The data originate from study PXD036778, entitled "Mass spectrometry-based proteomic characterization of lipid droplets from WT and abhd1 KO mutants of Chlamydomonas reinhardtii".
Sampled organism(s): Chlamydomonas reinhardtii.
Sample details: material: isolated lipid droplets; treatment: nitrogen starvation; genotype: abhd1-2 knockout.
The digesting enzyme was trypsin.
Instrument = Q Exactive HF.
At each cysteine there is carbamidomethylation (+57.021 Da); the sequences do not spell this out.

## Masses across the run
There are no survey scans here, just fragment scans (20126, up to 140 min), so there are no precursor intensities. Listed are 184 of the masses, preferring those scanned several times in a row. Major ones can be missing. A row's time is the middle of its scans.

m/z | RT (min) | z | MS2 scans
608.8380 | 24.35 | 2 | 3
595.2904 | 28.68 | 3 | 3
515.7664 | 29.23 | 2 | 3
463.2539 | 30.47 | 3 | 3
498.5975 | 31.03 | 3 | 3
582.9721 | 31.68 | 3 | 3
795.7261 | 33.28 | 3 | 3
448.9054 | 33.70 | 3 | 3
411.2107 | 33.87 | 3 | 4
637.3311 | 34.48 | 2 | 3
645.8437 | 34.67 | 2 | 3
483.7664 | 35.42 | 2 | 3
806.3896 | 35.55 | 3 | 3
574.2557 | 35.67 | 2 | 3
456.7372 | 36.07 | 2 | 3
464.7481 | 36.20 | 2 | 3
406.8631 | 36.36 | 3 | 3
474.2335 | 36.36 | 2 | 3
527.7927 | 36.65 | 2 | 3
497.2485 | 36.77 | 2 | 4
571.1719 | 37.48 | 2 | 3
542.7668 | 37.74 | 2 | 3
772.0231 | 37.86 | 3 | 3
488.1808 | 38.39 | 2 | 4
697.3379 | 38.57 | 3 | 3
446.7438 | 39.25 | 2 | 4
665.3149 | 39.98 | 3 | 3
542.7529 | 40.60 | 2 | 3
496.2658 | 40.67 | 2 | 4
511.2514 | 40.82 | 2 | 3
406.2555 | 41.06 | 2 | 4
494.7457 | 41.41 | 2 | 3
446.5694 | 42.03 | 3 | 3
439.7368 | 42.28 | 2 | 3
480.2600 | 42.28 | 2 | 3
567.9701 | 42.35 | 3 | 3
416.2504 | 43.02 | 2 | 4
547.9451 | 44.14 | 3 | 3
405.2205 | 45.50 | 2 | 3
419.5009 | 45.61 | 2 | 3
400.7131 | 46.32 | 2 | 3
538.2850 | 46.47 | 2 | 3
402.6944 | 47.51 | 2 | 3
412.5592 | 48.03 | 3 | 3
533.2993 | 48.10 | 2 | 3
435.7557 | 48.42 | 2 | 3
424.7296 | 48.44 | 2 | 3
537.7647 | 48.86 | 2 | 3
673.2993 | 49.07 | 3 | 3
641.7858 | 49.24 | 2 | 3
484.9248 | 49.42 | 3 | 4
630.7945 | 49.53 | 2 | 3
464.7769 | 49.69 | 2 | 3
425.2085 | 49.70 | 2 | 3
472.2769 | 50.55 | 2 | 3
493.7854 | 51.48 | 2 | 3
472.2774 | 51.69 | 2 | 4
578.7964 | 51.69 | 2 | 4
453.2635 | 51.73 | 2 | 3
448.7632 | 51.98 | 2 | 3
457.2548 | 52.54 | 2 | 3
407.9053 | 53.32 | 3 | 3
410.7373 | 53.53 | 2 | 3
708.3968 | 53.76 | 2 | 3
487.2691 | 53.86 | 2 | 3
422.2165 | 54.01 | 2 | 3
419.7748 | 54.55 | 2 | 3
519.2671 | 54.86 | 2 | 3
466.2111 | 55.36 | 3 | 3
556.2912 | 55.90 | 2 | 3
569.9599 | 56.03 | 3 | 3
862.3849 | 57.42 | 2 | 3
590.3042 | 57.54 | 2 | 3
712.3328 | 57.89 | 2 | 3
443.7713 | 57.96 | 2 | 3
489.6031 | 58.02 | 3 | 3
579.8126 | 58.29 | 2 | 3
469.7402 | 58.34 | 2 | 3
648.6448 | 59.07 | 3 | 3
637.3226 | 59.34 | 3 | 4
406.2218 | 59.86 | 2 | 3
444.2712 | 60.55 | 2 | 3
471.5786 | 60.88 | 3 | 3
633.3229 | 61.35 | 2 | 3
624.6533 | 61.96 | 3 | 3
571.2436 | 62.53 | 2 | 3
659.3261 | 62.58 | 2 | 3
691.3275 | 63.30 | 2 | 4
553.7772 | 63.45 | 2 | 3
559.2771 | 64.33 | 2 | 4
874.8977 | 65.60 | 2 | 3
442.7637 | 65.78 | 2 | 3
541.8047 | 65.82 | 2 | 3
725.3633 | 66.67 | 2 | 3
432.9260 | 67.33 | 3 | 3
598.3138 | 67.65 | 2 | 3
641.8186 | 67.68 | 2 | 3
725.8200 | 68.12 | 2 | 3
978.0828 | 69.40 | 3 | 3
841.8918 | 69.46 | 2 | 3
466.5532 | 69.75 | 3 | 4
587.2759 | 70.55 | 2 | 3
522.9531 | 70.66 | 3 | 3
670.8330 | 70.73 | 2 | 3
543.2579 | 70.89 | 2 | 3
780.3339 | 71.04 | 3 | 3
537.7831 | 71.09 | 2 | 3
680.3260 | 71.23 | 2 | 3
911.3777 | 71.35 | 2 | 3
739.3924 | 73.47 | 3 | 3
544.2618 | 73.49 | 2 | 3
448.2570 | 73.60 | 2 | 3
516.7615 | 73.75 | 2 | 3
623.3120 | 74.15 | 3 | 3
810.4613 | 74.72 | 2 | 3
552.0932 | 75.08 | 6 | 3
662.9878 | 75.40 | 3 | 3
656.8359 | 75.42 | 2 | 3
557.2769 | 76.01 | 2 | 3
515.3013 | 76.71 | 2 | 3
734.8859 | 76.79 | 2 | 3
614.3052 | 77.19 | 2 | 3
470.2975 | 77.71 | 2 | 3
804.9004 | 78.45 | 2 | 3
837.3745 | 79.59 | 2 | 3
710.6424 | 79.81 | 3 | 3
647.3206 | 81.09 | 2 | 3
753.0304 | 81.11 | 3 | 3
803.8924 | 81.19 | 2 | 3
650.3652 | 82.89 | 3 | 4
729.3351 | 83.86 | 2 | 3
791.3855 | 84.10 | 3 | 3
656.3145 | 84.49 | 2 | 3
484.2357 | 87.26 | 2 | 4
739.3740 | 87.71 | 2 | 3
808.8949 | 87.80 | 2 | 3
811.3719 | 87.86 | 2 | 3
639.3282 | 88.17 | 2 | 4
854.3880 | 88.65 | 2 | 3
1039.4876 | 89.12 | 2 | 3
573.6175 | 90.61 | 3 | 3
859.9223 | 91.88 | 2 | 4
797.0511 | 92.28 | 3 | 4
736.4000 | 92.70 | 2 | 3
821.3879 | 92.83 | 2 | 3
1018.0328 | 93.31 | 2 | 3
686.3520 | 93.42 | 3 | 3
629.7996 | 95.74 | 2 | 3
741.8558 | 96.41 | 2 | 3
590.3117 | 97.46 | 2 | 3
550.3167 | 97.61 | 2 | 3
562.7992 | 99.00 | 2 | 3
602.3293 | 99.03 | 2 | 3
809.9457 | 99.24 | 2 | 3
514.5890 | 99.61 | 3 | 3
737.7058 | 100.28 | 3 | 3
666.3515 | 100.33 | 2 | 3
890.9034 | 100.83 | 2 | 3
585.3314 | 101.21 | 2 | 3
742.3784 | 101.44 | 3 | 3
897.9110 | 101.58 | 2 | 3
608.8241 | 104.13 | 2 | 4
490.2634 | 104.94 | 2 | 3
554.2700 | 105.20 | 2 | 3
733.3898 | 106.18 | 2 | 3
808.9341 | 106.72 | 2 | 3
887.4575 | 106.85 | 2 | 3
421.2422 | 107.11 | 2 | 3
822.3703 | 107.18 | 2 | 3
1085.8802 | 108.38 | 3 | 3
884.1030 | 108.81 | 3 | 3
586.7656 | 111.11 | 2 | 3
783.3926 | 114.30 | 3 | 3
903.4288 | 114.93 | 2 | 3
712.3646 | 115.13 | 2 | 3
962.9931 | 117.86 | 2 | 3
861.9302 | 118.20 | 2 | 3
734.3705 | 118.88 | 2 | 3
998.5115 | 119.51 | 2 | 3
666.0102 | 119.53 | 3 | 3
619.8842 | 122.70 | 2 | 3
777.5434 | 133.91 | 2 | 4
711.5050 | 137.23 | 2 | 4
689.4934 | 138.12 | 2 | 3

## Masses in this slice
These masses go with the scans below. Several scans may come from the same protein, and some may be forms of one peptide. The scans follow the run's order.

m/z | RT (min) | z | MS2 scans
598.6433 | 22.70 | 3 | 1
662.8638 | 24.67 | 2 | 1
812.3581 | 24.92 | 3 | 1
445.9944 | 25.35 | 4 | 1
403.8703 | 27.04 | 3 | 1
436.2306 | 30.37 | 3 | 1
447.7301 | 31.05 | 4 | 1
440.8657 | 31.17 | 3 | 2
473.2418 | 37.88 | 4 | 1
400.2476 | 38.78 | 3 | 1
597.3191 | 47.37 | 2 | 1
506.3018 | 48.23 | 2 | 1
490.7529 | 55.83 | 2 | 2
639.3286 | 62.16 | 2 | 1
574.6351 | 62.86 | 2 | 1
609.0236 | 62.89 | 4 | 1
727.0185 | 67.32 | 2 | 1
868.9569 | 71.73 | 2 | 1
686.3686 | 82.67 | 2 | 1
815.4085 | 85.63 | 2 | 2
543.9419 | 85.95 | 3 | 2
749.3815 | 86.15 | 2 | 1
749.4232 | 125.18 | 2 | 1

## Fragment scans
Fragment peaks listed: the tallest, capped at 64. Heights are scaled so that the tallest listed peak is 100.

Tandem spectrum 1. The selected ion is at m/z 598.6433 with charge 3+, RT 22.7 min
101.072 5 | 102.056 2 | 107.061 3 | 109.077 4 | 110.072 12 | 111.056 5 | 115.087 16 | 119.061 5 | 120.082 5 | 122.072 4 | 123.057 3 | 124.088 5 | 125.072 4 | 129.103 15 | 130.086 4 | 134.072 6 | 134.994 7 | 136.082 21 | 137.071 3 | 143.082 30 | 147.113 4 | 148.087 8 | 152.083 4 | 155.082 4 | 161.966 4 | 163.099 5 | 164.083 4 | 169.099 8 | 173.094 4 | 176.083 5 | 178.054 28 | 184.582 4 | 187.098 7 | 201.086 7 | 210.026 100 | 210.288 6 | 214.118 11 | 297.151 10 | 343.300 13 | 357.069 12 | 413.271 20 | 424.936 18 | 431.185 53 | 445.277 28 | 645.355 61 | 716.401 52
Peak annotations:
mz,ion
147.113,y1
445.277,y4
645.355,y6
716.401,y7
143.082,b2
214.118,b3
129.103,y1-H2O
130.086,y1-NH3
125.072,b2-H2O
115.087,a2
101.072,imm(Q)
102.056,imm(E)
110.072,imm(H)
What it could be:
  AAAEQHKAAAEAAEAQVK (prob. 90%)
From: Uncharacterized protein (CHLRE_12g525150v5, A0A2K3D4C3)

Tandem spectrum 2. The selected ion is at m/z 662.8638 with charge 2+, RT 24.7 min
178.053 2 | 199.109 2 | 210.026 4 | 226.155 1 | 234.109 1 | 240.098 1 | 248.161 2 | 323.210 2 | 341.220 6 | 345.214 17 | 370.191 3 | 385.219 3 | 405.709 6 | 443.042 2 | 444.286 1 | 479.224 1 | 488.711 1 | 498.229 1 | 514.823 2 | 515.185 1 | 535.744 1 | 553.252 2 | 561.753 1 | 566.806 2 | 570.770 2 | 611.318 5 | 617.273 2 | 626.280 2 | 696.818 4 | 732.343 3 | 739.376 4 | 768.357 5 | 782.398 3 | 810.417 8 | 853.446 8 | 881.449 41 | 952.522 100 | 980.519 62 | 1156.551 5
Peak annotations:
mz,ion
248.161,y2
345.214,y3
444.286,y4
385.219,b3
611.318,b5
739.376,b6
370.191,b6^2
810.417,b7
405.709,b7^2
881.449,b8
980.519,b9
952.522,a9
199.109,internal PT
What it could be:
  RVEPEQAAVPTK (prob. 99%)
From: Mitochondrial pyruvate carrier (CHLRE_02g113100v5, A8I311)

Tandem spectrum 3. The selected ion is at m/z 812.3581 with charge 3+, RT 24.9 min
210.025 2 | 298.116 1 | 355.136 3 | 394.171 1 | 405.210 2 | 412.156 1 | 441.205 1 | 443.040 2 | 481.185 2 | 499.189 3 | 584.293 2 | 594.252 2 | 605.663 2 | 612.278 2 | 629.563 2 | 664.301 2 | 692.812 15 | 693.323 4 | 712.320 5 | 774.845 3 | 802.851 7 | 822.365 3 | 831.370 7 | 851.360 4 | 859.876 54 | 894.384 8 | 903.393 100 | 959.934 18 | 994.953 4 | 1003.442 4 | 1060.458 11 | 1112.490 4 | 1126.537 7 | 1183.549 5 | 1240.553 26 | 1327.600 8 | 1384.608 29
Peak annotations:
mz,ion
405.210,y5
712.320,y8
1126.537,y13
1183.549,y14
1240.553,y15
1327.600,y16
664.301,y16^2
1384.608,y17
692.812,y17^2
802.851,y19^2
859.876,y21^2
903.393,y22^2
959.934,y23^2
1003.442,y24^2
1060.458,y26^2
831.370,b12
822.365,y20-H2O^2
851.360,y21-NH3^2
894.384,y22-H2O^2
994.953,y24-NH3^2
298.116,b5-H2O
355.136,b6-H2O
412.156,b7-H2O
499.189,b8-H2O
612.278,b9-H2O
What it could be:
  GGSGGGGSISGGGYGSGGGSGGRYGSGGGSK (prob. 90%)
From: Keratin, type II cytoskeletal 2 epidermal (KRT2, P35908, Homo sapiens) (or a close relative), a common contaminant

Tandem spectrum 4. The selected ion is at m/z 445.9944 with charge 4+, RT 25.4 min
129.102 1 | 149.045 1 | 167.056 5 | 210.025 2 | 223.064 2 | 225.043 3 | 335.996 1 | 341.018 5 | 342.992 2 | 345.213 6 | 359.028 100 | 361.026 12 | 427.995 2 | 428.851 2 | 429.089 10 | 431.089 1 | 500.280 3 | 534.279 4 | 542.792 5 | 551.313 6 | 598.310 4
Peak annotations:
mz,ion
345.213,y3
534.279,b10^2
598.310,b11^2
129.102,y1-H2O
What it could be:
  AADAKRVEPEQAAVPTK (prob. 60%)
  another sequence or form (prob. 40%)
From: Mitochondrial pyruvate carrier (CHLRE_02g113100v5, A8I311), if the peptide is right

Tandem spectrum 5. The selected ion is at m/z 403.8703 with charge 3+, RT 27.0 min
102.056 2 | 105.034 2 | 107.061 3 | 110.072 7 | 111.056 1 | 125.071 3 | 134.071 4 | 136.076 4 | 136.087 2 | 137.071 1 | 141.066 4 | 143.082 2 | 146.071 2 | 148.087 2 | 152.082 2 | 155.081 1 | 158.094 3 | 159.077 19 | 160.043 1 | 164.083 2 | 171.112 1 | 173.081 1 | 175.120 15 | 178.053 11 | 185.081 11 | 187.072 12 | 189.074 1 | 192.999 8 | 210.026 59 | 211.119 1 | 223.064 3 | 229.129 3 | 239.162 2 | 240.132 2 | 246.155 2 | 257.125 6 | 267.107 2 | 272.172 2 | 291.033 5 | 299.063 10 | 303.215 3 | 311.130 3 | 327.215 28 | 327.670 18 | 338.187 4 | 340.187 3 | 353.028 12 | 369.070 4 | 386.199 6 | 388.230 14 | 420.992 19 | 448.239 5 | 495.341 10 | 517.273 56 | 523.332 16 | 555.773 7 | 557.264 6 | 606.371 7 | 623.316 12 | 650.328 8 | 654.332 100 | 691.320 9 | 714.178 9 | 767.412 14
Peak annotations:
mz,ion
175.120,y1
246.155,y2
388.230,y4
517.273,y5
654.332,y6
327.670,y6^2
767.412,y7
448.239,y9^2
187.072,b2
158.094,y1-NH3
229.129,y2-NH3
159.077,a2
143.082,internal AA
257.125,internal AAGG
267.107,internal HE
102.056,imm(E)
110.072,imm(H)
What it could be:
  DAAGGALHEAAAR (prob. 99%)
From: Uncharacterized protein (CHLRE_06g255050v5, A0A2K3DMB0)

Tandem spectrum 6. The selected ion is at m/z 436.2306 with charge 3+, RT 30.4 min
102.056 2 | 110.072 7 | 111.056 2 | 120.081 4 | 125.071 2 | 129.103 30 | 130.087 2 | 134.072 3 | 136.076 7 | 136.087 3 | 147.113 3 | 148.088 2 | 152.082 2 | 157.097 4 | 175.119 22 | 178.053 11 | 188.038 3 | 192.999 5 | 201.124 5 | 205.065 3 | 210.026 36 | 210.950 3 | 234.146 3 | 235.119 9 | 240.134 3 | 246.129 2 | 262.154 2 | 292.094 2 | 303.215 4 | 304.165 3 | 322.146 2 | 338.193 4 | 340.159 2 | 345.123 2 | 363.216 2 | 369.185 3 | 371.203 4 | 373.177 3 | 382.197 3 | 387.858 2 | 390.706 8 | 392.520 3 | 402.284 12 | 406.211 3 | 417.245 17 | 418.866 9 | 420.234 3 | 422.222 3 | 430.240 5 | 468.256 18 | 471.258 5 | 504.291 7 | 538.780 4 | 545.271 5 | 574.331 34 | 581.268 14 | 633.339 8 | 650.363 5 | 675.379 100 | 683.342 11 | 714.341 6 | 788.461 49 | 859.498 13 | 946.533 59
Peak annotations:
mz,ion
175.119,y1
303.215,y2
402.284,y3
574.331,y5
675.379,y6
338.193,y6^2
788.461,y7
859.498,y8
946.533,y9
157.097,b2
538.780,y10-NH3^2
129.103,a2
205.065,internal GM(ox)
What it could be:
  GVGM(ox)SALTGDVKR (prob. 99%)
From: CRAL-TRIO domain-containing protein (CHLRE_12g527050v5, A0A2K3D4I8)

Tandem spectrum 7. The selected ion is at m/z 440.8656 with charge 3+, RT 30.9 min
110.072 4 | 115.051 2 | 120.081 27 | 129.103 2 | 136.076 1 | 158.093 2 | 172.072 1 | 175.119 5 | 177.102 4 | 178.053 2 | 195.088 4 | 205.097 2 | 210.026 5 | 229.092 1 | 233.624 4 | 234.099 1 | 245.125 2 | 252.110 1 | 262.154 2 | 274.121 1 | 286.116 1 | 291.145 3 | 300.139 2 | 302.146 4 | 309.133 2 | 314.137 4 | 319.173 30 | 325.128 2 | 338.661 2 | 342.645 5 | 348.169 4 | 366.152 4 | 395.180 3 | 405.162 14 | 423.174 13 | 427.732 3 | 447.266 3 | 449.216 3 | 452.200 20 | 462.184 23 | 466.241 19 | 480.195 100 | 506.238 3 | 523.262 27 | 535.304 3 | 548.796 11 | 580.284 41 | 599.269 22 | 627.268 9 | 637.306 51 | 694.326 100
Peak annotations:
mz,ion
175.119,y1
262.154,y2
319.173,y3
466.241,y4
233.624,y4^2
523.262,y5
580.284,y6
637.306,y7
694.326,y8
195.088,b2
252.110,b3
309.133,b4
366.152,b5
423.174,b6
480.195,b7
627.268,b8
314.137,b8^2
342.645,b9^2
158.093,y1-NH3
245.125,y2-NH3
302.146,y3-NH3
449.216,y4-NH3
506.238,y5-NH3
338.661,y8-H2O^2
234.099,b3-H2O
405.162,b6-H2O
462.184,b7-H2O
395.180,a6
452.200,a7
599.269,a8
115.051,internal GG
172.072,internal GGG
177.102,internal GF-CO
205.097,internal GF
229.092,internal GGGG
110.072,imm(H)
120.081,imm(F)
What it could be:
  HGGGGGGFGGGGFGSR (prob. 99%)
From: Keratin, type II cytoskeletal 2 epidermal (KRT2, P35908, Homo sapiens) (or a close relative), a common contaminant

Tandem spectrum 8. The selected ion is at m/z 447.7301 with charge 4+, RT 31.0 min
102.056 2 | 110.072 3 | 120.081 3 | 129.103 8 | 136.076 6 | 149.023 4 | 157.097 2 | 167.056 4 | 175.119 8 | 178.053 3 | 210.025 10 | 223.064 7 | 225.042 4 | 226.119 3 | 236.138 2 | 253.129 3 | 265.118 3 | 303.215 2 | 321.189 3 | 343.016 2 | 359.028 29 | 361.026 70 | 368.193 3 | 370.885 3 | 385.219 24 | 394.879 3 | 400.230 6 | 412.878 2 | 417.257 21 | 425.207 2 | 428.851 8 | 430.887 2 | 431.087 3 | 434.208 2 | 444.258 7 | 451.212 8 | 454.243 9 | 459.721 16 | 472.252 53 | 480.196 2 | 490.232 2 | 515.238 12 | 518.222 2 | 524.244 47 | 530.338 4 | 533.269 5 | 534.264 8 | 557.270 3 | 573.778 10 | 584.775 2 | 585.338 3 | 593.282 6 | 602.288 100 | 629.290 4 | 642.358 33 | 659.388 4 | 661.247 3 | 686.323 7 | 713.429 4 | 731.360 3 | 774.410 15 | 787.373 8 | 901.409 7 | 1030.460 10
Peak annotations:
mz,ion
175.119,y1
459.721,y7^2
524.244,y8^2
573.778,y9^2
602.288,y10^2
385.219,b3
472.252,b4
585.338,b5
642.358,b6
686.323,y5-NH3
787.373,y6-NH3
901.409,y7-NH3
451.212,y7-NH3^2
1030.460,y8-NH3
515.238,y8-H2O^2
593.282,y10-H2O^2
368.193,b3-NH3
454.243,b4-H2O
444.258,a4
129.103,internal GV-CO
157.097,internal GV
102.056,imm(E)
What it could be:
  RLDSIGVENTEENRR (prob. 99%)
From: Fructose-bisphosphate aldolase 1, chloroplastic (ALDCHL, Q42690)

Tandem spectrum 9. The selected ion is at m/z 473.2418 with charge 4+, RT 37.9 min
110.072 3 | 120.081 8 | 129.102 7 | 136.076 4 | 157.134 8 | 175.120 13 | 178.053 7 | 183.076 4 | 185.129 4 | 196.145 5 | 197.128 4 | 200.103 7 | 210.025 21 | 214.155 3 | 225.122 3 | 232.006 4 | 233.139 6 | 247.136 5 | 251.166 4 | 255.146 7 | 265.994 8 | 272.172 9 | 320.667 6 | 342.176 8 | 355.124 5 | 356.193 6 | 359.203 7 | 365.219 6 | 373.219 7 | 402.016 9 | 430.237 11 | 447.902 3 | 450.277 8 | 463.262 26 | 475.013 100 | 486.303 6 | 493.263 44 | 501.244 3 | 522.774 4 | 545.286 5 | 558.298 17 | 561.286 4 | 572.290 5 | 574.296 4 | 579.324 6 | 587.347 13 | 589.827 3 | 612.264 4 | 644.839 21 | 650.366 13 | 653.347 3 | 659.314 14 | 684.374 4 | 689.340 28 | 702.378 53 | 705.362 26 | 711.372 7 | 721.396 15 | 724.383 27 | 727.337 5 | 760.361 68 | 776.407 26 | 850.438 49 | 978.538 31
Peak annotations:
mz,ion
175.120,y1
450.277,y3
579.324,y4
650.366,y5
721.396,y6
850.438,y7
978.538,y8
653.347,y11^2
724.383,y13^2
200.103,b2
545.286,y9-NH3^2
644.839,y11-NH3^2
183.076,b2-NH3
342.176,internal AAQA
120.081,imm(F)
What it could be:
  AQDQAAQAQKEAAEFKR (prob. 99%)
From: Uncharacterized protein (CHLRE_12g525150v5, A0A2K3D4C3)

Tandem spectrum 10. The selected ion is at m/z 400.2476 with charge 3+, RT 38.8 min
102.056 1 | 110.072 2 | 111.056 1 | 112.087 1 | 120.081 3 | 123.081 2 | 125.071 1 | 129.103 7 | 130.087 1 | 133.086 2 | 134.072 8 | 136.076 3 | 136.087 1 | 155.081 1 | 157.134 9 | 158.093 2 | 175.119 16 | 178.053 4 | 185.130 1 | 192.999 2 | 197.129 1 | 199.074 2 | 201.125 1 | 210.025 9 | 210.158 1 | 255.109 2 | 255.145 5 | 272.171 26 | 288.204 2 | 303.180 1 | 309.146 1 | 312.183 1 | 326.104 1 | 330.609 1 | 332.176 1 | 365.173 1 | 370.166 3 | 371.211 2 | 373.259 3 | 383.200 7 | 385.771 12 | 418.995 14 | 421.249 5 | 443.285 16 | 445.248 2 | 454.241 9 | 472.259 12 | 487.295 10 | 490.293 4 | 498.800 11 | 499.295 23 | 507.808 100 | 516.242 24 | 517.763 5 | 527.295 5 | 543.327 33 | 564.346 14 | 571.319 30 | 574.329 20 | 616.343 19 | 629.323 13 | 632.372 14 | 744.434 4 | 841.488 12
Peak annotations:
mz,ion
175.119,y1
373.259,y3
385.771,y6^2
443.285,y7^2
507.808,y8^2
564.346,y9^2
185.130,b2
158.093,y1-NH3
498.800,y8-H2O^2
499.295,y8-NH3^2
157.134,a2
102.056,imm(E)
112.087,imm(R-NH3)
What it could be:
  AIEDRLKVVR (prob. 95%)
From: Aconitate hydratase, mitochondrial (CHLRE_01g042750v5, A0A2K3E7I5)

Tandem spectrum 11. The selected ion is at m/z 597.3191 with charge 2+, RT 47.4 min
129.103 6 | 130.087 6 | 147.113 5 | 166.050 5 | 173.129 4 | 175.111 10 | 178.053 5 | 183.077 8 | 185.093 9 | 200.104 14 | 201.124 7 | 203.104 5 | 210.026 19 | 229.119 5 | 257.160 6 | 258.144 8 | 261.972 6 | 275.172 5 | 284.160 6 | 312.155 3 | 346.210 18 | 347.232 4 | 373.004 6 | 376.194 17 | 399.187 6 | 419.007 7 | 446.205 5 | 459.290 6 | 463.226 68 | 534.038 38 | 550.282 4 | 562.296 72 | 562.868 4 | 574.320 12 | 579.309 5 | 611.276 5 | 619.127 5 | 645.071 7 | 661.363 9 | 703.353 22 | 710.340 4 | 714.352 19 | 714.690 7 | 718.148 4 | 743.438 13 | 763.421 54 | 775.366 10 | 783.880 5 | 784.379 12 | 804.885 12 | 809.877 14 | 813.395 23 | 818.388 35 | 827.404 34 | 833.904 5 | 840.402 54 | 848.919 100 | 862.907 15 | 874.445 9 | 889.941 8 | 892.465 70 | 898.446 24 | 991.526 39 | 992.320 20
Peak annotations:
mz,ion
147.113,y1
347.232,y3
763.421,y7
892.465,y8
991.526,y9
203.104,b2
129.103,y1-H2O
130.087,y1-NH3
874.445,y8-H2O
185.093,b2-H2O
284.160,b3-H2O
What it could be:
  TTVESISETVK (prob. 99%)
From: Uncharacterized protein (CHLRE_01g000900v5, A0A2K3E4Q3)

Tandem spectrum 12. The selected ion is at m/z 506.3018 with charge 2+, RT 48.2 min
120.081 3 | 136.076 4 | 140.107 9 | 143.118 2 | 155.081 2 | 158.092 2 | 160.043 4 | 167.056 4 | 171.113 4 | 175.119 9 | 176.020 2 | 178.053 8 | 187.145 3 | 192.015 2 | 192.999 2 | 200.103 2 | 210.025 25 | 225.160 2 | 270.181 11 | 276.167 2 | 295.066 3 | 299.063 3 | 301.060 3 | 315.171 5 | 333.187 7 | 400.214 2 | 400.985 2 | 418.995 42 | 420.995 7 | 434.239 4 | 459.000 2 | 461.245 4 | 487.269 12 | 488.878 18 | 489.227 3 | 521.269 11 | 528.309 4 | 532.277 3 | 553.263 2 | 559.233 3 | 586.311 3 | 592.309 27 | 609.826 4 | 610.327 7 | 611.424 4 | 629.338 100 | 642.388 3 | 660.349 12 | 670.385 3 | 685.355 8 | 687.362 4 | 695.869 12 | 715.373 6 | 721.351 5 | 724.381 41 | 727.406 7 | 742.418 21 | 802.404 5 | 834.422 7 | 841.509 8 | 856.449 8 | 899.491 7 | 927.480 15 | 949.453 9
Peak annotations:
mz,ion
175.119,y1
276.167,y2
333.187,y3
461.245,y4
532.277,y5
629.338,y6
315.171,y6^2
742.418,y7
171.113,b2
270.181,b3
158.092,y1-NH3
143.118,a2
What it could be:
  GLVIPAQGTR (prob. 99%)
From: Autolysin (P31178)

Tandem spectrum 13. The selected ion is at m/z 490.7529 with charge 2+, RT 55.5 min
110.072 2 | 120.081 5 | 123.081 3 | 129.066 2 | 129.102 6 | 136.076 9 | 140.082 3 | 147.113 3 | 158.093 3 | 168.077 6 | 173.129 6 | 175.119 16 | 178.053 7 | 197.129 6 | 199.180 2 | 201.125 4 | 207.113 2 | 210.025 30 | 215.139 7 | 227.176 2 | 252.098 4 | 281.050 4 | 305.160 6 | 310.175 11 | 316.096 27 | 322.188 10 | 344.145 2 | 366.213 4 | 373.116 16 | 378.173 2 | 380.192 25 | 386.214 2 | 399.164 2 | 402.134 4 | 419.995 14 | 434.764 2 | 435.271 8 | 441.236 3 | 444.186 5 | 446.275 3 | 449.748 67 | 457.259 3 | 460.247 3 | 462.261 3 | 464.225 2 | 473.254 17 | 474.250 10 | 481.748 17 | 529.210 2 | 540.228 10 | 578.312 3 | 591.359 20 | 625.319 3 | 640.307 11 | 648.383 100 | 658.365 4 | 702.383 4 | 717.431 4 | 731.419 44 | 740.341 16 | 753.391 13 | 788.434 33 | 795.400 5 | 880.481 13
Peak annotations:
mz,ion
175.119,y1
322.188,y2
435.271,y3
591.359,y5
648.383,y6
305.160,y2-NH3
731.419,y7-CH4SO
168.077,b2-H2O
316.096,b3-NH3
373.116,b4-NH3
529.210,b6-NH3
158.093,a2
481.748,precursor-H2O^2
120.081,imm(F)
What it could be:
  QGM(ox)GVGLFR (prob. 99%)
From: Small ribosomal subunit protein eS19 (CHLRE_02g106600v5, A8I403)

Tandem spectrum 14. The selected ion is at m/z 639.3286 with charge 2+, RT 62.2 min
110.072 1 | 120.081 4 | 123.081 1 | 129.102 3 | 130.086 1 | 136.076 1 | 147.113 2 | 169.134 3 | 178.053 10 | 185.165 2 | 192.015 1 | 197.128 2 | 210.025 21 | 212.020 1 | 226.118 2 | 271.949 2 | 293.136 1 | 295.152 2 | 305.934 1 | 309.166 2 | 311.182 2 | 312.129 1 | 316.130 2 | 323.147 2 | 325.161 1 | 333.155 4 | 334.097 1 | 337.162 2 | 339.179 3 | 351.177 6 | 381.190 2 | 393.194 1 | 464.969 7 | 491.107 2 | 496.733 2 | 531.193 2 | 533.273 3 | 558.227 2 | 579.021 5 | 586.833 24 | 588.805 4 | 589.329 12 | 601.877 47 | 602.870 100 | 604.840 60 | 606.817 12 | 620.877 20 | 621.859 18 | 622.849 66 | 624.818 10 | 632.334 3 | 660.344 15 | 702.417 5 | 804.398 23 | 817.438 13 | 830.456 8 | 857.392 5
Peak annotations:
mz,ion
147.113,y1
589.329,y6
702.417,y7
817.438,y8
333.155,b3
129.102,y1-H2O
130.086,y1-NH3
316.130,b3-NH3
558.227,b5-H2O
120.081,imm(F)
What it could be:
  QGFQDIGANSIK (prob. 90%)
From: Inosine-5'-monophosphate dehydrogenase (CHLRE_14g614300v5, A8JAP7)

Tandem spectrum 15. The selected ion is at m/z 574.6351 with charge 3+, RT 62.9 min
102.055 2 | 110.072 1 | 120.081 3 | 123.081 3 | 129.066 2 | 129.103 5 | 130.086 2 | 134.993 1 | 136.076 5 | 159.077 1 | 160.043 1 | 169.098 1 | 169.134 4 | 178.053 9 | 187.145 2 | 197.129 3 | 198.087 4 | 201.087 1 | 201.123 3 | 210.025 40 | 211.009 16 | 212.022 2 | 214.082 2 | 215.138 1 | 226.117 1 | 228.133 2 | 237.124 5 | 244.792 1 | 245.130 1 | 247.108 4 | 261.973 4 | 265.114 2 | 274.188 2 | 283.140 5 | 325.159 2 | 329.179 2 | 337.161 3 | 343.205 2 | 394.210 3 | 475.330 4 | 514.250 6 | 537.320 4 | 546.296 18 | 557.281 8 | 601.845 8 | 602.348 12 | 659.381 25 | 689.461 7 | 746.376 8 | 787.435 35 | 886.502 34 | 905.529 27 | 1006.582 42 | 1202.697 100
Peak annotations:
mz,ion
475.330,y4
689.461,y6
905.529,y8
1006.582,y9
1202.697,y11
601.845,y11^2
129.103,y1-H2O
130.086,y1-NH3
214.082,b3-H2O
514.250,internal PVTTD
102.055,imm(E)
602.348,y11^2 isotope
What it could be:
  SSGSAEPVTTDITSKLK picked at isotope +1 (prob. 85%)
  another sequence or form (prob. 15%)
From: Alpha-1,4 glucan phosphorylase (PHOA, Q2VA40)

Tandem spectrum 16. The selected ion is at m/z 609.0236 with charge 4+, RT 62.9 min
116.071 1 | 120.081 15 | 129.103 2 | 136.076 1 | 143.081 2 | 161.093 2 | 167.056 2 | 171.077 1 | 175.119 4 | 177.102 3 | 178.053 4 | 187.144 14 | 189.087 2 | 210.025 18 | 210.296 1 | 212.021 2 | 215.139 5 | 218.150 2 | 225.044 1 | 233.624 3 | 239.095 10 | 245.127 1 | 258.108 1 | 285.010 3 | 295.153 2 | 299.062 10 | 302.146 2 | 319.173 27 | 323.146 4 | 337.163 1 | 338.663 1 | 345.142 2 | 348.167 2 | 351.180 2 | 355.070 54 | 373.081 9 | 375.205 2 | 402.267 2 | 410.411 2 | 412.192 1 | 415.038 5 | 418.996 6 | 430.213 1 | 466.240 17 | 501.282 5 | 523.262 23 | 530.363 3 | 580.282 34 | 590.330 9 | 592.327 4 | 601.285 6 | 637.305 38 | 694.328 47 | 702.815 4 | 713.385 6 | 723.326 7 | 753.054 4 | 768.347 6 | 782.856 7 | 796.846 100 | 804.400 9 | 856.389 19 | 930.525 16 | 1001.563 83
Compared with scan 7, this peptide measures about 1112.49 Da heavier. The peaks in common include scan 7's y1, y3, y4, y4^2, y5, y6, y7 and y8.
Peak annotations:
mz,ion
175.119,y1
319.173,y3
466.240,y4
233.624,y4^2
523.262,y5
580.282,y6
637.305,y7
694.328,y8
189.087,b2
768.347,b16^2
796.846,b17^2
245.127,y2-NH3
302.146,y3-NH3
338.663,y8-H2O^2
412.192,y9-H2O^2
171.077,b2-H2O
258.108,b3-H2O
345.142,b4-H2O
161.093,a2
120.081,imm(F)
What it could be:
  STSSFSCLSRHGGGGGGFGGGGFGSR (prob. 90%)
From: Keratin, type II cytoskeletal 2 epidermal (KRT2, P35908, Homo sapiens) (or a close relative), a common contaminant

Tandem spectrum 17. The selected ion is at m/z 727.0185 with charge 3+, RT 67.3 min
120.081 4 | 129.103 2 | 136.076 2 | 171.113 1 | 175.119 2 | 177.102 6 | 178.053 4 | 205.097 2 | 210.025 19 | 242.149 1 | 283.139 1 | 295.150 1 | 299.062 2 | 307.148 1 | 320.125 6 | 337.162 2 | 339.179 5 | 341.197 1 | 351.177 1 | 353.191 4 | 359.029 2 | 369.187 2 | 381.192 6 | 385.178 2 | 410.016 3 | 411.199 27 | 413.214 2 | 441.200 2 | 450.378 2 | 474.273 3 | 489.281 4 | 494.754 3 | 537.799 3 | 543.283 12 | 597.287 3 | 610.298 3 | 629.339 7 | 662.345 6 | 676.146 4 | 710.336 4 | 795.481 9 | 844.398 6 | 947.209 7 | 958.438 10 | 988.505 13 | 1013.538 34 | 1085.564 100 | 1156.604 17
Peak annotations:
mz,ion
489.281,y4
988.505,y9
494.754,y9^2
1085.564,y10
543.283,y10^2
1156.604,y11
205.097,b2
320.125,b3
129.103,y1-H2O
177.102,a2
597.287,internal PPSSLD
120.081,imm(F)
136.076,imm(Y)
What it could be:
  GFDAGANVYQAPPSSLDERGK (prob. 90%)
From: Aconitate hydratase, mitochondrial (CHLRE_01g042750v5, A0A2K3E7I5)

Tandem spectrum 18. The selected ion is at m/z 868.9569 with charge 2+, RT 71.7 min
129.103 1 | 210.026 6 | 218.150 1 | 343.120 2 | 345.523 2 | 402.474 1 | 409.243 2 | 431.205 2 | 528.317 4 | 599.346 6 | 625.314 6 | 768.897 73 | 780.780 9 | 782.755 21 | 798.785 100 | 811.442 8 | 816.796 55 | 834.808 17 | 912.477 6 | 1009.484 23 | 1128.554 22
Peak annotations:
mz,ion
218.150,y2
528.317,y6
599.346,y7
912.477,y10
1128.554,y12
768.897,y16^2
129.103,y1-H2O
1009.484,y11-H2O
409.243,internal PPTI
625.314,internal PPTITD
What it could be:
  LSPPTITDTPDAPAAAAK (prob. 90%)
From: Uncharacterized protein (CHLRE_06g260450v5, A0A2K3DMN9)

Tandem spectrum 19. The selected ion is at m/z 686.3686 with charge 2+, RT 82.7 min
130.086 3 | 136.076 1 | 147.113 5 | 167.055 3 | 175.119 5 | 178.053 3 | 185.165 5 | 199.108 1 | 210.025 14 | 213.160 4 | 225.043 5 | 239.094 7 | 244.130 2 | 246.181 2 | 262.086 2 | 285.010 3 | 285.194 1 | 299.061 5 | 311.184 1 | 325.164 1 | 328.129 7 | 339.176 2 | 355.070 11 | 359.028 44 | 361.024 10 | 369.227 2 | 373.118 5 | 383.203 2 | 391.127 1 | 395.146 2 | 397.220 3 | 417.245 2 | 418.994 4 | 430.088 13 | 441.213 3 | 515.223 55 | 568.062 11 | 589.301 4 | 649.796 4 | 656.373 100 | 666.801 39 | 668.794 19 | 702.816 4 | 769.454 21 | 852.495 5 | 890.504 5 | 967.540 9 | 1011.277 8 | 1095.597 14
Peak annotations:
mz,ion
175.119,y1
417.245,y3
656.373,y6
769.454,y7
213.160,b2
852.495,y8-CH4SO
185.165,a2
373.118,internal ENM(ox)-H2O
391.127,internal ENM(ox)
What it could be:
  VLENM(ox)LPAALER (prob. 90%)
From: CRAL-TRIO domain-containing protein (CHLRE_12g527050v5, A0A2K3D4I8)

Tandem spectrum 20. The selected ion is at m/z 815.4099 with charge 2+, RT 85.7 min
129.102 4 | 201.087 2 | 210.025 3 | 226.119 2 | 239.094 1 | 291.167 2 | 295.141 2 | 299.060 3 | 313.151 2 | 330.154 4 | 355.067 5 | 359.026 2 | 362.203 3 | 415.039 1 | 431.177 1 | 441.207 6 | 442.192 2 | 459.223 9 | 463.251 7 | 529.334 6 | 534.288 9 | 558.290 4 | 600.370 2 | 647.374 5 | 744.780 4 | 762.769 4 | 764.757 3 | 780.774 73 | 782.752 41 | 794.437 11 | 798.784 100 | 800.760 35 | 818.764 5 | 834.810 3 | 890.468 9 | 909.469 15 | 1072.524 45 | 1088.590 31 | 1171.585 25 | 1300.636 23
Peak annotations:
mz,ion
291.167,y3
362.203,y4
463.251,y5
534.288,y6
647.374,y7
794.437,y8
909.469,y9
1072.524,y10
1171.585,y11
1300.636,y12
459.223,b4
558.290,b5
129.102,y1-H2O
313.151,b3-NH3
441.207,b4-H2O
442.192,b4-NH3
What it could be:
  SNKEVYDFLATAGSK (prob. 99%)
From: Aconitate hydratase, mitochondrial (CHLRE_01g042750v5, A0A2K3E7I5)

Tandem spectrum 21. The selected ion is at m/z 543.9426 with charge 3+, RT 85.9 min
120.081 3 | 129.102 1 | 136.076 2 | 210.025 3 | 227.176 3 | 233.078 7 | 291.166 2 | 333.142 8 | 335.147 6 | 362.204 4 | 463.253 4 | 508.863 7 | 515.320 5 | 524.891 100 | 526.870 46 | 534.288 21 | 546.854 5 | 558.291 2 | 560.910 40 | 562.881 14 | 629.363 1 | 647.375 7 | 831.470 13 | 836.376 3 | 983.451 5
The same neutral mass as scan 20, at another charge and at about the same time. The peaks in common include scan 20's b5, y3, y4, y5, y6 and y7.
Peak annotations:
mz,ion
291.166,y3
362.204,y4
463.253,y5
534.288,y6
647.375,y7
558.291,b5
836.376,b7
983.451,b8
129.102,y1-H2O
629.363,y7-H2O
120.081,imm(F)
136.076,imm(Y)
What it could be:
  SNKEVYDFLATAGSK (prob. 99%)
From: Aconitate hydratase, mitochondrial (CHLRE_01g042750v5, A0A2K3E7I5)

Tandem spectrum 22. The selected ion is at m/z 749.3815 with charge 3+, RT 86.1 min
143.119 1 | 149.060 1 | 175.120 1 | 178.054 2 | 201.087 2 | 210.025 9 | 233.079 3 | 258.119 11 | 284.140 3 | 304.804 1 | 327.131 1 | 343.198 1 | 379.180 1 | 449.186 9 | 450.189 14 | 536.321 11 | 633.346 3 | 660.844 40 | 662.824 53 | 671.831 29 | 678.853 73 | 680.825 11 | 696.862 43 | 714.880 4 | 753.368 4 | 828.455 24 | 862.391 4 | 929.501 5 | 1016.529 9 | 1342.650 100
Peak annotations:
mz,ion
175.120,y1
828.455,y7
929.501,y8
1016.529,y9
1342.650,y12
671.831,y12^2
753.368,y13^2
201.087,b2
662.824,y12-H2O^2
327.131,internal PND
What it could be:
  AEGISAVLYPNDSTPEGKELR (prob. 90%)
From: Alpha-1,4 glucan phosphorylase (PHOA, Q2VA40)

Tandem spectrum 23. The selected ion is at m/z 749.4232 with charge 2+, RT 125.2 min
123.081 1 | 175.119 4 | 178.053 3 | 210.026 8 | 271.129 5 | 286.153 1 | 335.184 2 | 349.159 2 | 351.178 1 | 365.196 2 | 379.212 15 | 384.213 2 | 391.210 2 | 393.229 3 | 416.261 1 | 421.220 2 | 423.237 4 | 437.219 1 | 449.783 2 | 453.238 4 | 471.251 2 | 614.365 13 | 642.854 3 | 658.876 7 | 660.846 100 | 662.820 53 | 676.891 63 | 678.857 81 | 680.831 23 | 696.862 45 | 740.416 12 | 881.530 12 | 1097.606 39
Peak annotations: no ion series assigned
What it could be: unassigned

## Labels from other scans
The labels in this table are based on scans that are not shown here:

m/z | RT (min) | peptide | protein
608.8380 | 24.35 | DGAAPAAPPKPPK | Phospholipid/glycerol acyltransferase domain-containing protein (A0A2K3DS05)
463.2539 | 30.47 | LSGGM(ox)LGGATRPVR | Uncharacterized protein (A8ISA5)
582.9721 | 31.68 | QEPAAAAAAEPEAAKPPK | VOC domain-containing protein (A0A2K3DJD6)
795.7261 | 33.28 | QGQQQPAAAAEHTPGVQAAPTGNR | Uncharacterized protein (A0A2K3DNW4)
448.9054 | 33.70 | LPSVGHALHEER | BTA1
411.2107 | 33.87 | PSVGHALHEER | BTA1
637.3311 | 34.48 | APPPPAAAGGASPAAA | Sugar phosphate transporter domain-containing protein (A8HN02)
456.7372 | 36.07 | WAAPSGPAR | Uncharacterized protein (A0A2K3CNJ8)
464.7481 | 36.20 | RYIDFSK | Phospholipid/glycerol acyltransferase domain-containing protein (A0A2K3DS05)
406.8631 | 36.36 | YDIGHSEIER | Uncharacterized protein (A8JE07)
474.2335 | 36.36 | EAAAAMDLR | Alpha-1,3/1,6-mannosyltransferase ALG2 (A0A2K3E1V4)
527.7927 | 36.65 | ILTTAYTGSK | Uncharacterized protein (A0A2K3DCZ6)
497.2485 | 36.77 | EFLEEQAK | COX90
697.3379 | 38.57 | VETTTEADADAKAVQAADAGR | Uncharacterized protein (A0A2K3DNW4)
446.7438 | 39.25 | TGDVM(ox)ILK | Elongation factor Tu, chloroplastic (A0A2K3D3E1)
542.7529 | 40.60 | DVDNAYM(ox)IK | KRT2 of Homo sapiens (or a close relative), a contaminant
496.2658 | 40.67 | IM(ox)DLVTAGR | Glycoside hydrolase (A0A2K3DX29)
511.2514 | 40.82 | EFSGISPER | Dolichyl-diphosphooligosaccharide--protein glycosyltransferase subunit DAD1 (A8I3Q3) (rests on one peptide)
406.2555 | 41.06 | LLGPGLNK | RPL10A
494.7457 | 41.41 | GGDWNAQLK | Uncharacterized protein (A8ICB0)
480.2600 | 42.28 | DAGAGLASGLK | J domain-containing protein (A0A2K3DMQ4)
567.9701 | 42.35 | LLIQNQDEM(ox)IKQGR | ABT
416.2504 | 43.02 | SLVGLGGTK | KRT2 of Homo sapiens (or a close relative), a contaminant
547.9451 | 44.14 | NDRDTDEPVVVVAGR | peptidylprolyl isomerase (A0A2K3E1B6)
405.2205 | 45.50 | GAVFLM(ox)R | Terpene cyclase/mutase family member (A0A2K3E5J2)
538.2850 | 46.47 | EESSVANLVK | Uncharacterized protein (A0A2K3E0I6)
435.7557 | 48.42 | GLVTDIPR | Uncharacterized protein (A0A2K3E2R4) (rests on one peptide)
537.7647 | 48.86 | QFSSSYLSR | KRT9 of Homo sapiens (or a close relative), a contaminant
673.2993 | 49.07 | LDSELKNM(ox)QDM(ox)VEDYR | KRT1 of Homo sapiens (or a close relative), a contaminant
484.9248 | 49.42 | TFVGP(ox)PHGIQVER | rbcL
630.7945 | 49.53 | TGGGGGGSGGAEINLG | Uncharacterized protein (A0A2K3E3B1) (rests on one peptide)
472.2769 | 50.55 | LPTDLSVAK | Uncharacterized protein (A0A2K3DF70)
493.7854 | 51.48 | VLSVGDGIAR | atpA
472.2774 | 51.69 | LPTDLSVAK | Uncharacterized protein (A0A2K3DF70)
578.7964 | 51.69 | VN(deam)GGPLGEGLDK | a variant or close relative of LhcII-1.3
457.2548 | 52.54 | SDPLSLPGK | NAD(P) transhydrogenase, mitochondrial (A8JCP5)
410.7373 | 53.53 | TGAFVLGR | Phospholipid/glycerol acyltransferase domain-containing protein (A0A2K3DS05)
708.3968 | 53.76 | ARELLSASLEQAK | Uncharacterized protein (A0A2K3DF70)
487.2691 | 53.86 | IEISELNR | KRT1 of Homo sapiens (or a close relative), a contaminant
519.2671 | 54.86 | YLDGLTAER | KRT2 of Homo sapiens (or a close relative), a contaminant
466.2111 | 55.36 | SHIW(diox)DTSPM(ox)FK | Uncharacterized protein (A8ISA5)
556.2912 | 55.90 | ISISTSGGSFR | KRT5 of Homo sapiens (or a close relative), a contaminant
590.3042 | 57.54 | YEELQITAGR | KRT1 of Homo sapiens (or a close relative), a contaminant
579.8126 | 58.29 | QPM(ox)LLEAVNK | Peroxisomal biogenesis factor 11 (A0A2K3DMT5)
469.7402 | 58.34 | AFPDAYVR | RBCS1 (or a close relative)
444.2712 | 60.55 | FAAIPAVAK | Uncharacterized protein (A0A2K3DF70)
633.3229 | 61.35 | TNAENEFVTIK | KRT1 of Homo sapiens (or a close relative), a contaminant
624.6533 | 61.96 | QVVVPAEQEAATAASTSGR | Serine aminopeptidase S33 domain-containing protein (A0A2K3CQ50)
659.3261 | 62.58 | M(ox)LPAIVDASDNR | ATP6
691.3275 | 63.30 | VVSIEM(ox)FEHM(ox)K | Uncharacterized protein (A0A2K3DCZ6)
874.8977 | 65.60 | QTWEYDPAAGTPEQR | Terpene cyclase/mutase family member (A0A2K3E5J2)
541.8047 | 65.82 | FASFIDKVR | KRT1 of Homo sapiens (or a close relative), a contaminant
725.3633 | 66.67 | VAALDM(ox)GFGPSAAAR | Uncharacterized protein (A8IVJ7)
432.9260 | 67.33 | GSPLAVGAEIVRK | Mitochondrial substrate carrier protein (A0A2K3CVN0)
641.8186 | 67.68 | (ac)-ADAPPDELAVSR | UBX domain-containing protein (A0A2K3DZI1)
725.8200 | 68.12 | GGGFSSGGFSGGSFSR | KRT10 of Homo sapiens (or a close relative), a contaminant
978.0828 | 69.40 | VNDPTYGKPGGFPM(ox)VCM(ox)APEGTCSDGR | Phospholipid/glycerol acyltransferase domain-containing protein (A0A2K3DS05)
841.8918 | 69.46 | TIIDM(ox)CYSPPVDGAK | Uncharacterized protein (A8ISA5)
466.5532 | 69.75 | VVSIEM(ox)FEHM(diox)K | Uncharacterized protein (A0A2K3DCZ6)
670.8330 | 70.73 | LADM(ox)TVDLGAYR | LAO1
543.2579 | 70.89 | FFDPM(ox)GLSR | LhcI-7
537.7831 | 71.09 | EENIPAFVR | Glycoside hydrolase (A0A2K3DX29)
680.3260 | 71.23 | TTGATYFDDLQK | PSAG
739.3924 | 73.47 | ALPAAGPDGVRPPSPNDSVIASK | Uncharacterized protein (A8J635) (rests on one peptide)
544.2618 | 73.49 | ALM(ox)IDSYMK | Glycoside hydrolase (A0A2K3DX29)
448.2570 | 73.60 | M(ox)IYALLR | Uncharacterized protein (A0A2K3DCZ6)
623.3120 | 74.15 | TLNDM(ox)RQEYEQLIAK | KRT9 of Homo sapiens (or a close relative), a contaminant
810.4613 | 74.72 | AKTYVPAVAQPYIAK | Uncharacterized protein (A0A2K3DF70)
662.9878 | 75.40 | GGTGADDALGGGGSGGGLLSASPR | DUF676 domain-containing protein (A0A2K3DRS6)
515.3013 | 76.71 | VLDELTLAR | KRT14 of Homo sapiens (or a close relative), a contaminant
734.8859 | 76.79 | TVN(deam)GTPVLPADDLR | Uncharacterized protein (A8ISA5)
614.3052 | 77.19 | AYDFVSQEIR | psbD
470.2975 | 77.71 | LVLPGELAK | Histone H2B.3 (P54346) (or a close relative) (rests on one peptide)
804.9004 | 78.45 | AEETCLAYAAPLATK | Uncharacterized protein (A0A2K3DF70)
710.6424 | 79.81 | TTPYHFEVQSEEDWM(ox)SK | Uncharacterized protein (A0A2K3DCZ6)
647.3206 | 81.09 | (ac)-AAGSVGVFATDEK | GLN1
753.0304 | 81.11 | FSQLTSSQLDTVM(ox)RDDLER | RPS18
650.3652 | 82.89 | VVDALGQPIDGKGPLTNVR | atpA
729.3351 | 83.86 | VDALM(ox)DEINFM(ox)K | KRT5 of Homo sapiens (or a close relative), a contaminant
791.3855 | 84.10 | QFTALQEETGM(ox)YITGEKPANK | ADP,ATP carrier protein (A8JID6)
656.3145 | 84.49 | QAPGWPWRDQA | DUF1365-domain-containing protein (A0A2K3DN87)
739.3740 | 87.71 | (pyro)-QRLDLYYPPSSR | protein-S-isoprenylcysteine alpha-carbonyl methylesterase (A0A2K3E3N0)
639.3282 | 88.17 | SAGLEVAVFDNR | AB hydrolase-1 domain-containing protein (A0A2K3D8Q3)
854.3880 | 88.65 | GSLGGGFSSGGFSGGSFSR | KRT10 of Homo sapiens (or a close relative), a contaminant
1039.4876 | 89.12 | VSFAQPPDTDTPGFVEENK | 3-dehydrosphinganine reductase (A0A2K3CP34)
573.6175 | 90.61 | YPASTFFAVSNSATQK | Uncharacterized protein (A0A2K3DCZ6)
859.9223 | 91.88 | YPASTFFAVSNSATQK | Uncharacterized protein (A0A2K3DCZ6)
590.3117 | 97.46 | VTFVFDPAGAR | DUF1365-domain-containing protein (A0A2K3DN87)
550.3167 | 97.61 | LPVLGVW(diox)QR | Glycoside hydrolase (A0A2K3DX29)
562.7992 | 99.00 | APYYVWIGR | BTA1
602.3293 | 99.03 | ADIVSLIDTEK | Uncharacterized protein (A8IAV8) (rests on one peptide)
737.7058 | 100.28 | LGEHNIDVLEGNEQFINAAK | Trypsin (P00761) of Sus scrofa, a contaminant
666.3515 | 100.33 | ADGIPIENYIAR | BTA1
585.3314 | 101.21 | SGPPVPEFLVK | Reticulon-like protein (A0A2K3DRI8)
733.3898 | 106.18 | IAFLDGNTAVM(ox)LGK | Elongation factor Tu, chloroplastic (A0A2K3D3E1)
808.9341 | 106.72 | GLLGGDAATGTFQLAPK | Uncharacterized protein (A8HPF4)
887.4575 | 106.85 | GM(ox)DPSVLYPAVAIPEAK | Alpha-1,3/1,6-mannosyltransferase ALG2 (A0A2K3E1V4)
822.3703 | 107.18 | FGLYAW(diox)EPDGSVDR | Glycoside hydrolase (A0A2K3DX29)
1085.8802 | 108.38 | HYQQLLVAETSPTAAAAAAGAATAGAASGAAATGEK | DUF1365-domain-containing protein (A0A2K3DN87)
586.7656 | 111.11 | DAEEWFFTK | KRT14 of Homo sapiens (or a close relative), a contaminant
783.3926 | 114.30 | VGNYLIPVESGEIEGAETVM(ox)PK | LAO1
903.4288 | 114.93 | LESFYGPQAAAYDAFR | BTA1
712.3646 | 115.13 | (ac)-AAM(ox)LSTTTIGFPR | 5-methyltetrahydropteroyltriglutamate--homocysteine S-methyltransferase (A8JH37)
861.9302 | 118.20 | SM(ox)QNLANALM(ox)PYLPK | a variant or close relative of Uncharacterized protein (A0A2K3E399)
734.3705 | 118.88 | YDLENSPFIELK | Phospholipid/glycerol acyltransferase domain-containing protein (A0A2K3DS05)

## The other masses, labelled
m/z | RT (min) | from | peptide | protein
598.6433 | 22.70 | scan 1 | AAAEQHKAAAEAAEAQVK | Uncharacterized protein (A0A2K3D4C3)
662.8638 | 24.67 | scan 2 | RVEPEQAAVPTK | Mitochondrial pyruvate carrier (A8I311)
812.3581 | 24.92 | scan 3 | GGSGGGGSISGGGYGSGGGSGGRYGSGGGSK | KRT2 of Homo sapiens (or a close relative), a contaminant
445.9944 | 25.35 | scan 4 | AADAKRVEPEQAAVPTK (uncertain) | Mitochondrial pyruvate carrier (A8I311), if the peptide is right
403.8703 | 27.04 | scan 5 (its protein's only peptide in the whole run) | DAAGGALHEAAAR | Uncharacterized protein (A0A2K3DMB0) (rests on one peptide)
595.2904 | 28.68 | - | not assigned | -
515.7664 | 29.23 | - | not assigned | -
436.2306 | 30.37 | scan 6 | GVGM(ox)SALTGDVKR | CRAL-TRIO domain-containing protein (A0A2K3D4I8)
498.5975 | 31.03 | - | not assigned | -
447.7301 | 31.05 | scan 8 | RLDSIGVENTEENRR | ALDCHL
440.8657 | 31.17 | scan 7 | HGGGGGGFGGGGFGSR | KRT2 of Homo sapiens (or a close relative), a contaminant
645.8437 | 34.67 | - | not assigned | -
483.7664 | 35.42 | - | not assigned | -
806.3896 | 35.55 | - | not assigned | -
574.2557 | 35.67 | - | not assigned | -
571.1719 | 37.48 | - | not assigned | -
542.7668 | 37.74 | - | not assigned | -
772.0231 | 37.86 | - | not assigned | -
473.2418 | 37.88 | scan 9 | AQDQAAQAQKEAAEFKR | Uncharacterized protein (A0A2K3D4C3)
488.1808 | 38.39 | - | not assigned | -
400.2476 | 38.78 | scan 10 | AIEDRLKVVR | Aconitate hydratase, mitochondrial (A0A2K3E7I5)
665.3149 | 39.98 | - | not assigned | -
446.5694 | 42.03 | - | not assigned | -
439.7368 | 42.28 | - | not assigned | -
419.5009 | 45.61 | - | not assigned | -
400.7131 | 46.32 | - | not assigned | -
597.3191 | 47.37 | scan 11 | TTVESISETVK | Uncharacterized protein (A0A2K3E4Q3)
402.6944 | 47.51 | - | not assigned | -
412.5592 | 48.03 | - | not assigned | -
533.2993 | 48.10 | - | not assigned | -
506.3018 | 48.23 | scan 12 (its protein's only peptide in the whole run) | GLVIPAQGTR | Autolysin (P31178) (rests on one peptide)
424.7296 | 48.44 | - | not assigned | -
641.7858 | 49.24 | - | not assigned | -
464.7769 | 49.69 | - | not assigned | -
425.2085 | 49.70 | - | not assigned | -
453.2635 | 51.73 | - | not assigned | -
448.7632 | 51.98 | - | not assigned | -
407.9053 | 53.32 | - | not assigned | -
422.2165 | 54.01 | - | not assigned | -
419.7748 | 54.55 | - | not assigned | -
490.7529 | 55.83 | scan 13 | QGM(ox)GVGLFR | Small ribosomal subunit protein eS19 (A8I403)
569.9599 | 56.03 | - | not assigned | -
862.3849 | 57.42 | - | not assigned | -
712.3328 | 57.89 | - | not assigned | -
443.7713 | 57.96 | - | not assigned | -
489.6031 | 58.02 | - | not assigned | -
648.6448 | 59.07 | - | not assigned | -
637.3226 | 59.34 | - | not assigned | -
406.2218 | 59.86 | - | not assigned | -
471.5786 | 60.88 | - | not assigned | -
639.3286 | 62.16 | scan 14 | QGFQDIGANSIK | Inosine-5'-monophosphate dehydrogenase (A8JAP7)
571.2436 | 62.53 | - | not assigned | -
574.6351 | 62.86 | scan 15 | SSGSAEPVTTDITSKLK picked at isotope +1 | PHOA
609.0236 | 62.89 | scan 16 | STSSFSCLSRHGGGGGGFGGGGFGSR | KRT2 of Homo sapiens (or a close relative), a contaminant
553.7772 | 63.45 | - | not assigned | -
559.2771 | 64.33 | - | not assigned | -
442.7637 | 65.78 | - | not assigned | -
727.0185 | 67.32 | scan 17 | GFDAGANVYQAPPSSLDERGK | Aconitate hydratase, mitochondrial (A0A2K3E7I5)
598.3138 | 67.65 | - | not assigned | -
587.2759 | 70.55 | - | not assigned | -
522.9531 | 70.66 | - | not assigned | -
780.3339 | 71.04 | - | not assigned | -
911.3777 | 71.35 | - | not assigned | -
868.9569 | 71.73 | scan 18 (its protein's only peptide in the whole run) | LSPPTITDTPDAPAAAAK | Uncharacterized protein (A0A2K3DMN9) (rests on one peptide)
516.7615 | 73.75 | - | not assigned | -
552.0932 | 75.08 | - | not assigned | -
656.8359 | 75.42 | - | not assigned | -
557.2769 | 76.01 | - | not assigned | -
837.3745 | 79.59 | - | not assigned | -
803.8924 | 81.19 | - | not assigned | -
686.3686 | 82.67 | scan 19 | VLENM(ox)LPAALER | CRAL-TRIO domain-containing protein (A0A2K3D4I8)
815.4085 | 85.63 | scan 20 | SNKEVYDFLATAGSK | Aconitate hydratase, mitochondrial (A0A2K3E7I5)
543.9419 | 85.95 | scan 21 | SNKEVYDFLATAGSK | Aconitate hydratase, mitochondrial (A0A2K3E7I5)
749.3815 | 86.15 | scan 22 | AEGISAVLYPNDSTPEGKELR | PHOA
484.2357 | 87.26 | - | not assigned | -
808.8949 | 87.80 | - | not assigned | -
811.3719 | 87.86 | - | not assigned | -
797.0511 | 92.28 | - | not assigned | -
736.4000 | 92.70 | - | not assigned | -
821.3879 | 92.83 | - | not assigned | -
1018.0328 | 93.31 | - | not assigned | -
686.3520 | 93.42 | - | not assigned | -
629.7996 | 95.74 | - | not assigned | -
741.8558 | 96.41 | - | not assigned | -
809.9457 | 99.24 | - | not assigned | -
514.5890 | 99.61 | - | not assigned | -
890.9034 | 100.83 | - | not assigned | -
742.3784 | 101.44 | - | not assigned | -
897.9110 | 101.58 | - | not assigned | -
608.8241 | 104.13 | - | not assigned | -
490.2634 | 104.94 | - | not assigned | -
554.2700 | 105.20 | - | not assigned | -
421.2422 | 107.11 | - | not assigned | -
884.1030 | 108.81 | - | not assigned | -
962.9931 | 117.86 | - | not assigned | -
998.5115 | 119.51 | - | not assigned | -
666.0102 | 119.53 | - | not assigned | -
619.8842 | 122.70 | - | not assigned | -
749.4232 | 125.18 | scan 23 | not assigned | -
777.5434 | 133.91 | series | probably an ethoxylated polymer, one of a series 44.026 Da apart in neutral mass | -
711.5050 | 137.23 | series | probably an ethoxylated polymer, one of a series 44.026 Da apart in neutral mass | -
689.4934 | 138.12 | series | probably an ethoxylated polymer, one of a series 44.026 Da apart in neutral mass | -

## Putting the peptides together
- Scans 1 and 9: 2 peptides of Uncharacterized protein (CHLRE_12g525150v5, A0A2K3D4C3). These scans cover residues 19-35 and 112-129 of its 670 residues.
- Scans 3, 7 and 16: 3 peptides of Keratin, type II cytoskeletal 2 epidermal (KRT2, P35908, Homo sapiens), a common contaminant. These scans cover residues 36-61 and 550-580 of its 639 residues.
- Scans 6 and 19: 2 peptides of CRAL-TRIO domain-containing protein (CHLRE_12g527050v5, A0A2K3D4I8). These scans cover residues 186-198 and 395-406 of its 486 residues.
- Scans 10, 17, 20 and 21: 3 peptides of Aconitate hydratase, mitochondrial (CHLRE_01g042750v5, A0A2K3E7I5). These scans cover residues 78-87, 187-201 and 577-597 of its 828 residues.
- Scans 15 and 22: 2 peptides of Alpha-1,4 glucan phosphorylase (PHOA, Q2VA40). These scans cover residues 50-66 and 305-325 of its 872 residues.